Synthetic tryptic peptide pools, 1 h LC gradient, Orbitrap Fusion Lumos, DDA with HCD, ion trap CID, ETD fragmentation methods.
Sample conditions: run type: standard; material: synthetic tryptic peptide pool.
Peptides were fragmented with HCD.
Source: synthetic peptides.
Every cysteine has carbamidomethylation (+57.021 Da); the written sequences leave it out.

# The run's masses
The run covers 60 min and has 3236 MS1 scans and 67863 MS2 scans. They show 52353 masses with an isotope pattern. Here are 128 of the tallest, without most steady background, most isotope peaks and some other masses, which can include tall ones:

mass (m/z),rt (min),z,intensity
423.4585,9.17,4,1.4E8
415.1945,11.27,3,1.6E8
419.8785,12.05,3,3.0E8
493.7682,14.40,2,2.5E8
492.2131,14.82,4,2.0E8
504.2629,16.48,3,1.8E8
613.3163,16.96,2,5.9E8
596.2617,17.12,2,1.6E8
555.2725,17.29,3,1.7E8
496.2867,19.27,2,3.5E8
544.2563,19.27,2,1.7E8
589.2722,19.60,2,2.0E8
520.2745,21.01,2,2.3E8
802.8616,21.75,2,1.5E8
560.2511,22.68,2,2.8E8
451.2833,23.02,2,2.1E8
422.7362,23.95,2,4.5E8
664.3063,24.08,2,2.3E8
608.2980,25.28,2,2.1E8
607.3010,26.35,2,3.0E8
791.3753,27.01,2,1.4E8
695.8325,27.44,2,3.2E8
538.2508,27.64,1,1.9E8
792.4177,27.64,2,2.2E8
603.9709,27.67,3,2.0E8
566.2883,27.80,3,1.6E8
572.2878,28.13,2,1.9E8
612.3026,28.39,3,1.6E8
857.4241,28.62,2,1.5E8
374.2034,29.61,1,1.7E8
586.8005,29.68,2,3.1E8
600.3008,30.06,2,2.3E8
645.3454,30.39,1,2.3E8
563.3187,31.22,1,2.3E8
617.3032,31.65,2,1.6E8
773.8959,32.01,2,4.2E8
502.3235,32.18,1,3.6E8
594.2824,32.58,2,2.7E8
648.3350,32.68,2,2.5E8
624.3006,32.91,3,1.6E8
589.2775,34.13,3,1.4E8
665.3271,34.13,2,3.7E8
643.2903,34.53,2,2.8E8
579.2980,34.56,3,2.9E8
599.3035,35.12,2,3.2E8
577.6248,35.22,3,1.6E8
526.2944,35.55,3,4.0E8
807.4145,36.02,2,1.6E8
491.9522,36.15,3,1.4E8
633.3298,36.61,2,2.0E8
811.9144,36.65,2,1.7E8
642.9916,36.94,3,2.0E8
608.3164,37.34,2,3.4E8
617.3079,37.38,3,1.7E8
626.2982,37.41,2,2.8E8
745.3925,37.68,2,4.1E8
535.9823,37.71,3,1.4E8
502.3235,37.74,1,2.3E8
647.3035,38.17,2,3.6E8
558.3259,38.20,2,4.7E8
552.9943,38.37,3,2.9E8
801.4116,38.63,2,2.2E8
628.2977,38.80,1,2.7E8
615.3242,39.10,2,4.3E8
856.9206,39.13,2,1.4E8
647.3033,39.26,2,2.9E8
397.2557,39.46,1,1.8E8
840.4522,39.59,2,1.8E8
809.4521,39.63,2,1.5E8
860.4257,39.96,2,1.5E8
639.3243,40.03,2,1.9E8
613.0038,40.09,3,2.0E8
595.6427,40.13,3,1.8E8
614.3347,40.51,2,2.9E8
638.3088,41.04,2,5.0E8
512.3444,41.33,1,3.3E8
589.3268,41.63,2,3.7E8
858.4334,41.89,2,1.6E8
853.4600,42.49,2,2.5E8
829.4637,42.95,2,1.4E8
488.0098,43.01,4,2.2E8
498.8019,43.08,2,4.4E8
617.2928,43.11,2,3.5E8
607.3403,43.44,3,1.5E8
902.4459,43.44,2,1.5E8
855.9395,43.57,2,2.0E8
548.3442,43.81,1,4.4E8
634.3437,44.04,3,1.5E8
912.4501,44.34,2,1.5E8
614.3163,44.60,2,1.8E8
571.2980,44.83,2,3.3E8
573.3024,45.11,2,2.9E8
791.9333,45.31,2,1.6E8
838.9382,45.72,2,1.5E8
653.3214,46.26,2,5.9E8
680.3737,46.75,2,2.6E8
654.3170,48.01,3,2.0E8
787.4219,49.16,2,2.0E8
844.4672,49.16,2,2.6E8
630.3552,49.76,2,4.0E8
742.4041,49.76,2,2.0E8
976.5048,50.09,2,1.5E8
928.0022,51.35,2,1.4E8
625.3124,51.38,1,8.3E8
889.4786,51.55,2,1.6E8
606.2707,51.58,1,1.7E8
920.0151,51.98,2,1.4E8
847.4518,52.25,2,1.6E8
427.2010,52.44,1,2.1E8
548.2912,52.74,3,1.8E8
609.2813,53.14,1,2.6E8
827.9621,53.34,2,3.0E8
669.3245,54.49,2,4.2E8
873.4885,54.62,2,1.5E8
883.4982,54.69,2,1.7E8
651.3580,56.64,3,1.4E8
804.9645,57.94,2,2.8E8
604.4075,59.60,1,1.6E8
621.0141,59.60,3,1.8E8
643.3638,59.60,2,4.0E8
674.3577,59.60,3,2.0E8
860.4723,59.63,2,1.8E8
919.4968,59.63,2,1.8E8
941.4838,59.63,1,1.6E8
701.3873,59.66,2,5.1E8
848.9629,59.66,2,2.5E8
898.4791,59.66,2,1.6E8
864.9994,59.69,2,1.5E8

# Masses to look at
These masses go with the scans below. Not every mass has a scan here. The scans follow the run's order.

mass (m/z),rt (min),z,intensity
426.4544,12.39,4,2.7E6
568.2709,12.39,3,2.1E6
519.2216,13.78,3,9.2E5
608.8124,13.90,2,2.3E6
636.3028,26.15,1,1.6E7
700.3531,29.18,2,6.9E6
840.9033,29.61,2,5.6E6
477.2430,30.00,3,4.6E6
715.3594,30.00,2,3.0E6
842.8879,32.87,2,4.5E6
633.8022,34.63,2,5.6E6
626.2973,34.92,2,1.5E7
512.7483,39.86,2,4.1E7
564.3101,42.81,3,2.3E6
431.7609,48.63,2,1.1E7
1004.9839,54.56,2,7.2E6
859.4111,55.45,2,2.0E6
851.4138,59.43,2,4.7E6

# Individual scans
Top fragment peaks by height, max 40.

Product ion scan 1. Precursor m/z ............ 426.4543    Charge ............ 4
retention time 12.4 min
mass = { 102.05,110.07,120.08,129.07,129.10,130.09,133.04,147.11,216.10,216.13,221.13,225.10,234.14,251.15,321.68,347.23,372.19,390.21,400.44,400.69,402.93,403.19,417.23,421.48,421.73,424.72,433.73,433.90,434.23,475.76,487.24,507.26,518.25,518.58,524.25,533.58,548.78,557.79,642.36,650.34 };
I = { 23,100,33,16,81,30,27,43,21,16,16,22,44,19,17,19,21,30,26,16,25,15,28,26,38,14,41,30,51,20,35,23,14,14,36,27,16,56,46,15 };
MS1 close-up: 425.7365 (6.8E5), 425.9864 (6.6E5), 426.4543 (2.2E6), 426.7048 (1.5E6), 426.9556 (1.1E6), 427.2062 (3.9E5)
Identified fragments:
- imm. E, 102.05
- imm. H, 110.07
- imm. F, 120.08
- y(1)-H2O, 129.10
- y(1)-NH3, 130.09
- imm. C(cam), 133.04
- y(1), 147.11
- a(2), 216.10
- y(2)-H2O, 216.13
- int. SH, 225.10
- y(2), 234.14
- int. HL, 251.15
- y(6) 2+, 321.68
- y(3), 347.23
- y(10) 3+, 372.19
- y(7) 2+, 390.21
- y(8)-H2O 2+, 424.72
- y(8) 2+, 433.73
- y(12) 3+, 433.90
- y(13) 3+, 487.24
- y(9) 2+, 507.26
- y(10)-H2O 2+, 548.78
- y(10) 2+, 557.79
- y(6), 642.36
- y(12) 2+, 650.34
Best candidate: NECGKTFSHSAHLSK, almost certain

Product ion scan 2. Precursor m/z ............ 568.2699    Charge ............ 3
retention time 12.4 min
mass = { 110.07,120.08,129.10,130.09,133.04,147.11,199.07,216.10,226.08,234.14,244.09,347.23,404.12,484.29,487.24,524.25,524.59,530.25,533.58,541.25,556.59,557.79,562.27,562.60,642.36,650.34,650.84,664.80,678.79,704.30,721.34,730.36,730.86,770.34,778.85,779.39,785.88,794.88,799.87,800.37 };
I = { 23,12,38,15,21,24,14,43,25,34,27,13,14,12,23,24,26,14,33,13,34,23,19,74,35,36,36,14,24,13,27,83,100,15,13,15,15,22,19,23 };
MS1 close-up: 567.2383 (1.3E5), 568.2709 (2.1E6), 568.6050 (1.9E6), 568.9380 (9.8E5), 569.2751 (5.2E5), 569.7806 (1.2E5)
The same neutral mass as scan 1, in a different charge state and at about the same time. The peaks in common include scan 1's y(1), y(2), y(3), y(6), y(10) 2+, y(12) 2+ and y(13) 3+.
Identified fragments:
- imm. H, 110.07
- imm. F, 120.08
- y(1)-H2O, 129.10
- y(1)-NH3, 130.09
- imm. C(cam), 133.04
- y(1), 147.11
- a(2), 216.10
- b(2)-H2O, 226.08
- y(2), 234.14
- b(2), 244.09
- y(3), 347.23
- b(3), 404.12
- y(4), 484.29
- y(13) 3+, 487.24
- y(14) 3+, 530.25
- y(10) 2+, 557.79
- precursor-H2O 3+, 562.27
- precursor-NH3 3+, 562.60
- y(6), 642.36
- y(12) 2+, 650.34
- y(12) 2+ iso1, 650.84
- b(12) 2+, 678.79
- y(13) 2+, 730.36
- y(13) 2+ iso1, 730.86
- b(14) 2+, 778.85
- y(14)-H2O 2+, 785.88
- y(14) 2+, 794.88
Best candidate: NECGKTFSHSAHLSK, almost certain

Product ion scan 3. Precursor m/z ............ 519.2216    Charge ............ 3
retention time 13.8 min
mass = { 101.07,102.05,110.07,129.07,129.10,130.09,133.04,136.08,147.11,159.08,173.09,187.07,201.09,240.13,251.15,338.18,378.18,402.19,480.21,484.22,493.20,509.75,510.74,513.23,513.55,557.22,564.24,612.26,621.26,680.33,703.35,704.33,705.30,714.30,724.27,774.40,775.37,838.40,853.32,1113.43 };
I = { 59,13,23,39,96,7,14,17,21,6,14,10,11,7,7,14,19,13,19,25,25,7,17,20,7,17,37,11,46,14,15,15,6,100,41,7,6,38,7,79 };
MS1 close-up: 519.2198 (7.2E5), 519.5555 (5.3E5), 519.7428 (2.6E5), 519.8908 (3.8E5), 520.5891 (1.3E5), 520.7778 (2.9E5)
Identified fragments:
- a(2), 101.07
- imm. E, 102.05
- b(2), 129.07
- y(1)-H2O, 129.10
- y(1)-NH3, 130.09
- imm. C(cam), 133.04
- imm. Y, 136.08
- y(1), 147.11
- int. GE-CO, 159.08
- int. GE, 187.07
- y(3), 378.18
- y(4), 493.20
- y(9) 2+, 557.22
- y(5), 564.24
- y(10)-H2O 2+, 612.26
- y(10) 2+, 621.26
- b(7), 703.35
- y(12) 2+, 714.30
- y(6), 724.27
- y(7), 853.32
- y(9), 1113.43
Best candidate: GAGEKPYECADCAK, almost certain

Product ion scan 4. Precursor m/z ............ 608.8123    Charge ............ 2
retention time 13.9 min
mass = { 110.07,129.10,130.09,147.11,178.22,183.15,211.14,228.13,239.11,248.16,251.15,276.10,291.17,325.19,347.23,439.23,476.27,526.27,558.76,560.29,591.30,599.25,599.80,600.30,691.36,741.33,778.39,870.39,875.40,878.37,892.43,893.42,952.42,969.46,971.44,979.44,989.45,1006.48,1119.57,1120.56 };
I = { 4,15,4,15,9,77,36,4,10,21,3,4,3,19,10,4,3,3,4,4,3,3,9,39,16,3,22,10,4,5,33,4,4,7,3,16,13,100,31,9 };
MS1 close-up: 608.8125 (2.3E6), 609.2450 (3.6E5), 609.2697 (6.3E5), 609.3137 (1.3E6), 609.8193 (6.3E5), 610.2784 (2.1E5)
Identified fragments:
- y(1)-H2O, 129.10
- y(1)-NH3, 130.09
- y(1), 147.11
- a(2), 183.15
- b(2), 211.14
- int. LN, 228.13
- y(2), 248.16
- b(3), 325.19
- y(3), 347.23
- b(4), 439.23
- y(4), 476.27
- b(5), 526.27
- y(10) 2+, 560.29
- precursor-NH3 2+, 600.30
- y(6), 691.36
- y(7), 778.39
- b(8), 870.39
- y(8), 892.43
- b(9)-NH3, 952.42
- b(9), 969.46
- y(9)-NH3, 989.45
- y(9), 1006.48
- y(10), 1119.57
- y(10) iso1, 1120.56
Best candidate: PLNNSSQEVTK, almost certain

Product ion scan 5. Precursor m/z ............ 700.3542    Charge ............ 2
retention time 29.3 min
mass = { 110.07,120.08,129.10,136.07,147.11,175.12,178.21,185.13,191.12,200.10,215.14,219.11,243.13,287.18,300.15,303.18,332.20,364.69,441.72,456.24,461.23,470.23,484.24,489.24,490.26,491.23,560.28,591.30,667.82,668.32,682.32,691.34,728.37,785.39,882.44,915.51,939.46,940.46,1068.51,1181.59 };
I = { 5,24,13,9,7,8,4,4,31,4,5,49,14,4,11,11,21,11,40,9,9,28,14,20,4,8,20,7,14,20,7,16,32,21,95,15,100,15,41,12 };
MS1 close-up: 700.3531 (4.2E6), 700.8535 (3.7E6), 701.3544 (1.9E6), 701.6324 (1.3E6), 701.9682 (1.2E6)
Identified fragments:
- imm. F, 120.08
- y(1), 175.12
- a(2), 191.12
- int. AAG, 200.10
- int. LE-CO, 215.14
- b(2), 219.11
- int. LE, 243.13
- int. LEG, 300.15
- y(2), 303.18
- b(3), 332.20
- y(7) 2+, 364.69
- y(9) 2+, 441.72
- b(4), 461.23
- y(10) 2+, 470.23
- y(4), 489.24
- y(5), 560.28
- y(12) 2+, 591.30
- precursor-H2O 2+, 691.34
- y(7), 728.37
- y(8), 785.39
- y(9), 882.44
- y(10), 939.46
- y(10) iso1, 940.46
- y(11), 1068.51
- y(12), 1181.59
Best candidate: AFLEGPGPAAGEQR, almost certain

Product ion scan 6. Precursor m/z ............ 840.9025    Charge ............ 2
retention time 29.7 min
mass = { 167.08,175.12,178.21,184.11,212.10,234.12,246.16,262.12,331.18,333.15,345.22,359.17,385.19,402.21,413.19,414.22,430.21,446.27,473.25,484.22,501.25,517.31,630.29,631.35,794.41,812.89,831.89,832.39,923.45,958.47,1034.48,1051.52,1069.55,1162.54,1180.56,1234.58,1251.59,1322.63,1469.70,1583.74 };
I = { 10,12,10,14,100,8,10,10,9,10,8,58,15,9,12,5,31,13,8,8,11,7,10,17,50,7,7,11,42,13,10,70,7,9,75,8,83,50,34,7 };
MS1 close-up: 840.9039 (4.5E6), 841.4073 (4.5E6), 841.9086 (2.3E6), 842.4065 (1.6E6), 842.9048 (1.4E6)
Identified fragments:
- y(1), 175.12
- a(2), 184.11
- b(2), 212.10
- int. NF-CO, 234.12
- y(2), 246.16
- int. NF, 262.12
- a(3), 331.18
- int. NFA, 333.15
- y(3), 345.22
- b(3), 359.17
- a(4), 402.21
- b(4)-NH3, 413.19
- b(4), 430.21
- y(4), 446.27
- a(5), 473.25
- b(5)-NH3, 484.22
- b(5), 501.25
- y(5), 517.31
- b(6), 630.29
- y(6), 631.35
- y(7), 794.41
- precursor-H2O 2+, 831.89
- precursor-NH3 2+, 832.39
- y(8), 923.45
- y(9)-NH3, 1034.48
- y(9), 1051.52
- y(10)-H2O, 1162.54
- y(10), 1180.56
- y(11), 1251.59
- y(12), 1322.63
- y(13), 1469.70
- y(14), 1583.74
Best candidate: PNFAAEQEYNATVAR, almost certain

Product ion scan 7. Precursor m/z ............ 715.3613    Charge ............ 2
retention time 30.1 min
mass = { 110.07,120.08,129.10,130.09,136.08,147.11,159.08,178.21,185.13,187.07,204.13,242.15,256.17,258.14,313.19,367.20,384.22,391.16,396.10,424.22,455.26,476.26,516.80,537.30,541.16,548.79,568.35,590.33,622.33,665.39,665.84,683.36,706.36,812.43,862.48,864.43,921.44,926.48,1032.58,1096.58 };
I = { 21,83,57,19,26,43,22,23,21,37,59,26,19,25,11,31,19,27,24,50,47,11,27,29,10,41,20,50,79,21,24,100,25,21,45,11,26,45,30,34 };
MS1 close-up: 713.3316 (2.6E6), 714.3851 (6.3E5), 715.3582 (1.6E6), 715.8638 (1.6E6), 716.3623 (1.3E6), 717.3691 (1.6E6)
Identified fragments:
- imm. F, 120.08
- y(1)-H2O, 129.10
- y(1)-NH3, 130.09
- imm. Y, 136.08
- y(1), 147.11
- a(2), 159.08
- b(2), 187.07
- y(2), 204.13
- y(3), 367.20
- b(4), 391.16
- y(4), 424.22
- y(10)-CH4SO 2+, 516.80
- y(5), 537.30
- y(10) 2+, 548.79
- y(11)-CH4SO 2+, 590.33
- y(11) 2+, 622.33
- y(6), 665.39
- precursor-CH4SO 2+, 683.36
- precursor-H2O 2+, 706.36
- y(7), 812.43
- y(8)-CH4SO, 862.48
- y(8), 926.48
- y(10)-CH4SO, 1032.58
- y(10), 1096.58
Best candidate: GEFGLNM[Oxidation]KLGYGK, almost certain

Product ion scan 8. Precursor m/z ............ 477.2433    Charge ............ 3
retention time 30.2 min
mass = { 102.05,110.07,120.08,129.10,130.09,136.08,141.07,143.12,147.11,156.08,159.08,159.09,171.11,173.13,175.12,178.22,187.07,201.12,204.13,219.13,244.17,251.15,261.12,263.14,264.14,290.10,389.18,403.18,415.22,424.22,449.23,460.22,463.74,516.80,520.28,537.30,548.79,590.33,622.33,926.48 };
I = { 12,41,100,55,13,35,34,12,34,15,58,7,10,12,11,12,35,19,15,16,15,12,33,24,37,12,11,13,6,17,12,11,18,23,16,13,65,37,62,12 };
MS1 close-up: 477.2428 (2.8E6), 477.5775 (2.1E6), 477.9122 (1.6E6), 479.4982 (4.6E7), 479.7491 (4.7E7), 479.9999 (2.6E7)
Same neutral mass as scan 7, at another charge and at about the same time. Recurring here: that scan's b(2), y(1), y(2), y(4), y(5), y(8), y(10) 2+ and y(11) 2+.
Identified fragments:
- imm. E, 102.05
- imm. F, 120.08
- y(1)-H2O, 129.10
- y(1)-NH3, 130.09
- imm. Y, 136.08
- int. GL-CO, 143.12
- y(1), 147.11
- a(2), 159.08
- int. GL, 171.11
- b(2), 187.07
- y(2), 204.13
- y(11) 3+, 415.22
- y(4), 424.22
- y(8) 2+, 463.74
- y(10)-CH4SO 2+, 516.80
- y(9) 2+, 520.28
- y(5), 537.30
- y(10) 2+, 548.79
- y(11)-CH4SO 2+, 590.33
- y(11) 2+, 622.33
- y(8), 926.48
Best candidate: GEFGLNM[Oxidation]KLGYGK, almost certain

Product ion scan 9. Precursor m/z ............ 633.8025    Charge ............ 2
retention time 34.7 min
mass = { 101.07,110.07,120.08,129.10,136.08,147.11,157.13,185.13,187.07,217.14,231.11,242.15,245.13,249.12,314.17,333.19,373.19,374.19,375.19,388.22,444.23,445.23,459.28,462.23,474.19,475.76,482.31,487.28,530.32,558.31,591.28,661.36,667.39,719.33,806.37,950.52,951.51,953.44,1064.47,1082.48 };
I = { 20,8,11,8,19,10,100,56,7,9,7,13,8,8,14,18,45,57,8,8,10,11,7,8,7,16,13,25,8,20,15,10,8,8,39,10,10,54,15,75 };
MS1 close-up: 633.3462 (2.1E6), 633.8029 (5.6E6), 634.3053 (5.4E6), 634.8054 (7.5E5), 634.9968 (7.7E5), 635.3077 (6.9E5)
Identified fragments:
- imm. Q, 101.07
- imm. F, 120.08
- y(1)-H2O, 129.10
- y(1), 147.11
- a(2), 157.13
- b(2), 185.13
- b(3), 314.17
- y(2), 333.19
- y(3)-H2O, 444.23
- y(3), 462.23
- y(4), 591.28
- y(5), 719.33
- y(6), 806.37
- y(7), 953.44
- y(8)-H2O, 1064.47
- y(8), 1082.48
Best candidate: AIEFSQEEWK, almost certain

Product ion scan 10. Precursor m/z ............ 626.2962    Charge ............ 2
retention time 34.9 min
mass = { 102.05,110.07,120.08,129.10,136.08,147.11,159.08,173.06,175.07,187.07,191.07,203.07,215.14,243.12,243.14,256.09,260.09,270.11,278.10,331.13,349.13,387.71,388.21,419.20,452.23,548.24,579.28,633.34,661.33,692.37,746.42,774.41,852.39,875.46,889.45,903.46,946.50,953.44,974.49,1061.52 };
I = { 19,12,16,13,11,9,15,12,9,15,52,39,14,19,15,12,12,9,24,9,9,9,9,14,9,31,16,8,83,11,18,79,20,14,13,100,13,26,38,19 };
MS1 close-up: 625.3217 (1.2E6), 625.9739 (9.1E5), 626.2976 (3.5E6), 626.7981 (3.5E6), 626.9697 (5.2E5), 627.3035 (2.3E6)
Identified fragments:
- imm. E, 102.05
- imm. F, 120.08
- int. AS, 159.08
- y(2)-H2O, 173.06
- int. SD-CO, 175.07
- y(2), 191.07
- int. SD, 203.07
- int. EI-CO, 215.14
- int. EI, 243.14
- y(3)-H2O, 260.09
- y(3), 278.10
- y(4)-H2O, 331.13
- y(4), 349.13
- b(6) 2+, 387.71
- b(3), 419.20
- b(7) 2+, 452.23
- b(4), 548.24
- a(5), 633.34
- b(5), 661.33
- a(6), 746.42
- b(6), 774.41
- a(7), 875.46
- b(7), 903.46
- a(8), 946.50
- b(8), 974.49
- b(9), 1061.52
Best candidate: RFDEILEASDG, almost certain

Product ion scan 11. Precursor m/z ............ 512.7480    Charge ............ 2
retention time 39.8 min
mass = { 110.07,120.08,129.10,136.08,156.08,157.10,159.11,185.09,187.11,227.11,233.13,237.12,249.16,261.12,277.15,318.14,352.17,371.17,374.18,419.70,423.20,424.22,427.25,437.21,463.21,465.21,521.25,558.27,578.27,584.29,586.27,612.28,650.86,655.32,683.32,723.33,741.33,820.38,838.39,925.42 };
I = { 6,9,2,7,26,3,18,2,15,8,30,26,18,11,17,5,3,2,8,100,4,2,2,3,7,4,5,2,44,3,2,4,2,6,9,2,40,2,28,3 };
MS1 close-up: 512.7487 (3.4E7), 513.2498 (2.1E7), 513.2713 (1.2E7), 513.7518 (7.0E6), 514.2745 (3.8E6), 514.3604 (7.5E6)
Identified fragments:
- imm. H, 110.07
- imm. F, 120.08
- imm. Y, 136.08
- y(1), 156.08
- int. SP-CO, 157.10
- a(2), 159.11
- int. SP, 185.09
- b(2), 187.11
- y(2), 227.11
- int. PY-CO, 233.13
- int. PY, 261.12
- int. PYG, 318.14
- int. GFF, 352.17
- y(6) 2+, 371.17
- y(3), 374.18
- y(7) 2+, 419.70
- int. GFFA, 423.20
- y(8) 2+, 463.21
- int. PYGF, 465.21
- y(4), 521.25
- y(5), 578.27
- int. PYGFF, 612.28
- int. PYGFFA, 683.32
- y(6), 741.33
- y(7), 838.39
- y(8), 925.42
Best candidate: VSPYGFFAH, almost certain

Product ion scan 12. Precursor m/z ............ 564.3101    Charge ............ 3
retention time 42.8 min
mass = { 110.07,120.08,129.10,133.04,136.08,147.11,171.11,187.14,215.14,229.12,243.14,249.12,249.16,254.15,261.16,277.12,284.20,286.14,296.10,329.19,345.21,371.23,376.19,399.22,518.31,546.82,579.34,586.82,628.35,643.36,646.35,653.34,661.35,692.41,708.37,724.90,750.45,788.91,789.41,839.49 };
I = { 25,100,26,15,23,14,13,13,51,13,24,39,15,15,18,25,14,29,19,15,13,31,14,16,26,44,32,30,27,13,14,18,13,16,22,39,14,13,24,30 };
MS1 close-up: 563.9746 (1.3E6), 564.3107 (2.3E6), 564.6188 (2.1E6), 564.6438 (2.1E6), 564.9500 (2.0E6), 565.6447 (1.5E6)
Identified fragments:
- imm. H, 110.07
- imm. F, 120.08
- imm. Y, 136.08
- int. VA, 171.11
- a(2), 215.14
- b(2), 243.14
- int. LF, 261.16
- int. IVA, 284.20
- int. VAD, 286.14
- y(3)-H2O, 371.23
- int. IVAD, 399.22
- y(4)-H2O, 518.31
- y(10) 2+, 586.82
- y(11) 2+, 643.36
- b(12) 2+, 708.37
- y(12) 2+, 724.90
- y(6), 750.45
Best candidate: ELYIVADHTLFLTR, more likely than not

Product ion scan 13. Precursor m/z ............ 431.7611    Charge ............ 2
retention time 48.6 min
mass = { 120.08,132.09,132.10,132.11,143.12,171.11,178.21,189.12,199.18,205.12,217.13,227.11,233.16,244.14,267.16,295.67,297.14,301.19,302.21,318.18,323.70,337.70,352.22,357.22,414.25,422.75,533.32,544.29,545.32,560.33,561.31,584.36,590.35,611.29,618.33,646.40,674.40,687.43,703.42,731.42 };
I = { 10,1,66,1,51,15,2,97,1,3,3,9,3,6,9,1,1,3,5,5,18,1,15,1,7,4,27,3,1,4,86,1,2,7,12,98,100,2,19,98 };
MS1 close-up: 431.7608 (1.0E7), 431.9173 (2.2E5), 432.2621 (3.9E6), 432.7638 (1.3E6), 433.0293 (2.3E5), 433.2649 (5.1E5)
Identified fragments:
- imm. F, 120.08
- y(1), 132.10
- y(2)-H2O, 171.11
- y(2), 189.12
- b(2)-NH3, 227.11
- b(2), 244.14
- y(3), 302.21
- int. LGF, 318.18
- b(6) 2+, 337.70
- b(3), 357.22
- precursor-H2O 2+, 422.75
- a(5), 533.32
- b(5)-NH3, 544.29
- b(5), 561.31
- a(6), 646.40
- b(6), 674.40
- a(7), 703.42
- b(7), 731.42
Best candidate: SRLGFLGL, almost certain

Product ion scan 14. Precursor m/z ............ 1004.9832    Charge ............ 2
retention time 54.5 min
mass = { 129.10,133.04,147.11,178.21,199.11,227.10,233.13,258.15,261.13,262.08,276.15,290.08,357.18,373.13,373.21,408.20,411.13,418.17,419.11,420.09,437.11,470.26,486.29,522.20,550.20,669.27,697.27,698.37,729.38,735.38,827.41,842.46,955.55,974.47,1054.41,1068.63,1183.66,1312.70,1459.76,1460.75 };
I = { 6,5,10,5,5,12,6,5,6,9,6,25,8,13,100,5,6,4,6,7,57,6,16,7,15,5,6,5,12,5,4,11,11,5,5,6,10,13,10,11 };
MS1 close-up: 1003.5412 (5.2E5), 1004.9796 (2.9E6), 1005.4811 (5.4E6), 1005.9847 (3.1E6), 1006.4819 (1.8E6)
Identified fragments:
- y(1)-H2O, 129.10
- a(1), 133.04
- y(1), 147.11
- int. PE-CO, 199.11
- int. PE, 227.10
- int. M[Oxidation]L-CO, 233.13
- y(2)-H2O, 258.15
- int. M[Oxidation]L, 261.13
- a(2), 262.08
- y(2), 276.15
- b(2), 290.08
- int. LNE, 357.18
- y(3), 373.21
- int. M[Oxidation]LF, 408.20
- b(3)-H2O, 419.11
- b(3), 437.11
- int. LLNE, 470.26
- y(4), 486.29
- a(4), 522.20
- b(4), 550.20
- a(5), 669.27
- b(5), 697.27
- y(6), 729.38
- y(7), 842.46
- y(8), 955.55
- b(8), 1054.41
- y(9), 1068.63
- y(10), 1183.66
- y(11), 1312.70
- y(12), 1459.76
- y(12) iso1, 1460.75
Best candidate: CEM[Oxidation]LFEDLLLNEIPEK, almost certain

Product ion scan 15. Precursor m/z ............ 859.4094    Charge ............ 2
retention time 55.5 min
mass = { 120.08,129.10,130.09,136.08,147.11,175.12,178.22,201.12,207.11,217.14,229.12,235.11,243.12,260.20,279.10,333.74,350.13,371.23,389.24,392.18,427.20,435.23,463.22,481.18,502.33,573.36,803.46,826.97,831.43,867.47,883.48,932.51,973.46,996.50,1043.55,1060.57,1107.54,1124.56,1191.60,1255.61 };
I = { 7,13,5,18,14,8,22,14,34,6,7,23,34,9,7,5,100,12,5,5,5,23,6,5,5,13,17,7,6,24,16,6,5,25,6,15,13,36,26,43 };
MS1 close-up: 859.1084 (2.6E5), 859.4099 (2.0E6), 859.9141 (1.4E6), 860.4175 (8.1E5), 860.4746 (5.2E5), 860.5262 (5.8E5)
Identified fragments:
- imm. F, 120.08
- y(1)-H2O, 129.10
- y(1)-NH3, 130.09
- imm. Y, 136.08
- y(1), 147.11
- int. DI-CO, 201.12
- a(2), 207.11
- int. DI, 229.12
- b(2), 235.11
- y(2), 260.20
- int. YD, 279.10
- b(3), 350.13
- y(3)-H2O, 371.23
- y(3), 389.24
- int. YDI, 392.18
- a(4), 435.23
- b(4), 463.22
- y(4), 502.33
- y(5), 573.36
- y(7)-CH4SO, 803.46
- y(7), 867.47
- y(8)-CH4SO, 932.51
- y(8), 996.50
- y(9)-CH4SO, 1060.57
- y(9)-NH3, 1107.54
- y(9), 1124.56
- y(10)-CH4SO, 1191.60
- y(10), 1255.61
Best candidate: AYDIMQEFM[Oxidation]ALELK, almost certain

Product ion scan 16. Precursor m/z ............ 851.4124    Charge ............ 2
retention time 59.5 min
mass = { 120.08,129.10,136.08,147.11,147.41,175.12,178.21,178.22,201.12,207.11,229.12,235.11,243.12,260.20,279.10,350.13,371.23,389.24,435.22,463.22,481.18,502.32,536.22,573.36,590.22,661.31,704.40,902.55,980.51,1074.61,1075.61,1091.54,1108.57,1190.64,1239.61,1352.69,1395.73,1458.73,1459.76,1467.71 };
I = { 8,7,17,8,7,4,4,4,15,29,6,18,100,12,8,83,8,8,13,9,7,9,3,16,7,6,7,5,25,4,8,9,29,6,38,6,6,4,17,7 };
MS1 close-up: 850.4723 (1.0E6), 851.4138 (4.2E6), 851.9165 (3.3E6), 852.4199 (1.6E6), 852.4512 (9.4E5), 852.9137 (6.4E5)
Against scan 15, the neutral mass is about 15.99 Da lighter. Shared peaks include that scan's b(2), b(3), b(4), y(1), y(2), y(3), y(4) and y(5). Shifted by that mass: scan 15's y(8) to 980.51, y(9) to 1108.57, y(10) to 1239.61.
Identified fragments:
- imm. F, 120.08
- y(1)-H2O, 129.10
- imm. Y, 136.08
- y(1), 147.11
- int. DI-CO, 201.12
- a(2), 207.11
- int. DI, 229.12
- b(2), 235.11
- y(2), 260.20
- int. YD, 279.10
- b(3), 350.13
- y(3)-H2O, 371.23
- y(3), 389.24
- a(4), 435.22
- b(4), 463.22
- y(4), 502.32
- int. MQEF, 536.22
- y(5), 573.36
- y(6), 704.40
- y(8), 980.51
- y(9)-NH3, 1091.54
- y(9), 1108.57
- y(10), 1239.61
- y(11), 1352.69
- y(12), 1467.71
Best candidate: AYDIMQEFMALELK, almost certain

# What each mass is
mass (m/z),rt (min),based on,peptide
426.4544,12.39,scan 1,NECGKTFSHSAHLSK
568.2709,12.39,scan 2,NECGKTFSHSAHLSK
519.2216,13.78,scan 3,GAGEKPYECADCAK
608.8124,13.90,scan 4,PLNNSSQEVTK
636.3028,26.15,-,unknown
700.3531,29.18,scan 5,AFLEGPGPAAGEQR
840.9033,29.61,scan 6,PNFAAEQEYNATVAR
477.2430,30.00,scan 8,GEFGLNM[Oxidation]KLGYGK
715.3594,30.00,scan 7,GEFGLNM[Oxidation]KLGYGK
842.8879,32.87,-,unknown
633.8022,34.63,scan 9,AIEFSQEEWK
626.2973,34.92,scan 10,RFDEILEASDG
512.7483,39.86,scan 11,VSPYGFFAH
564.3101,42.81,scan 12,ELYIVADHTLFLTR (uncertain)
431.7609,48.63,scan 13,SRLGFLGL
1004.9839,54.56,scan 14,CEM[Oxidation]LFEDLLLNEIPEK
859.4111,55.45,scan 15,AYDIMQEFM[Oxidation]ALELK
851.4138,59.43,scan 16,AYDIMQEFMALELK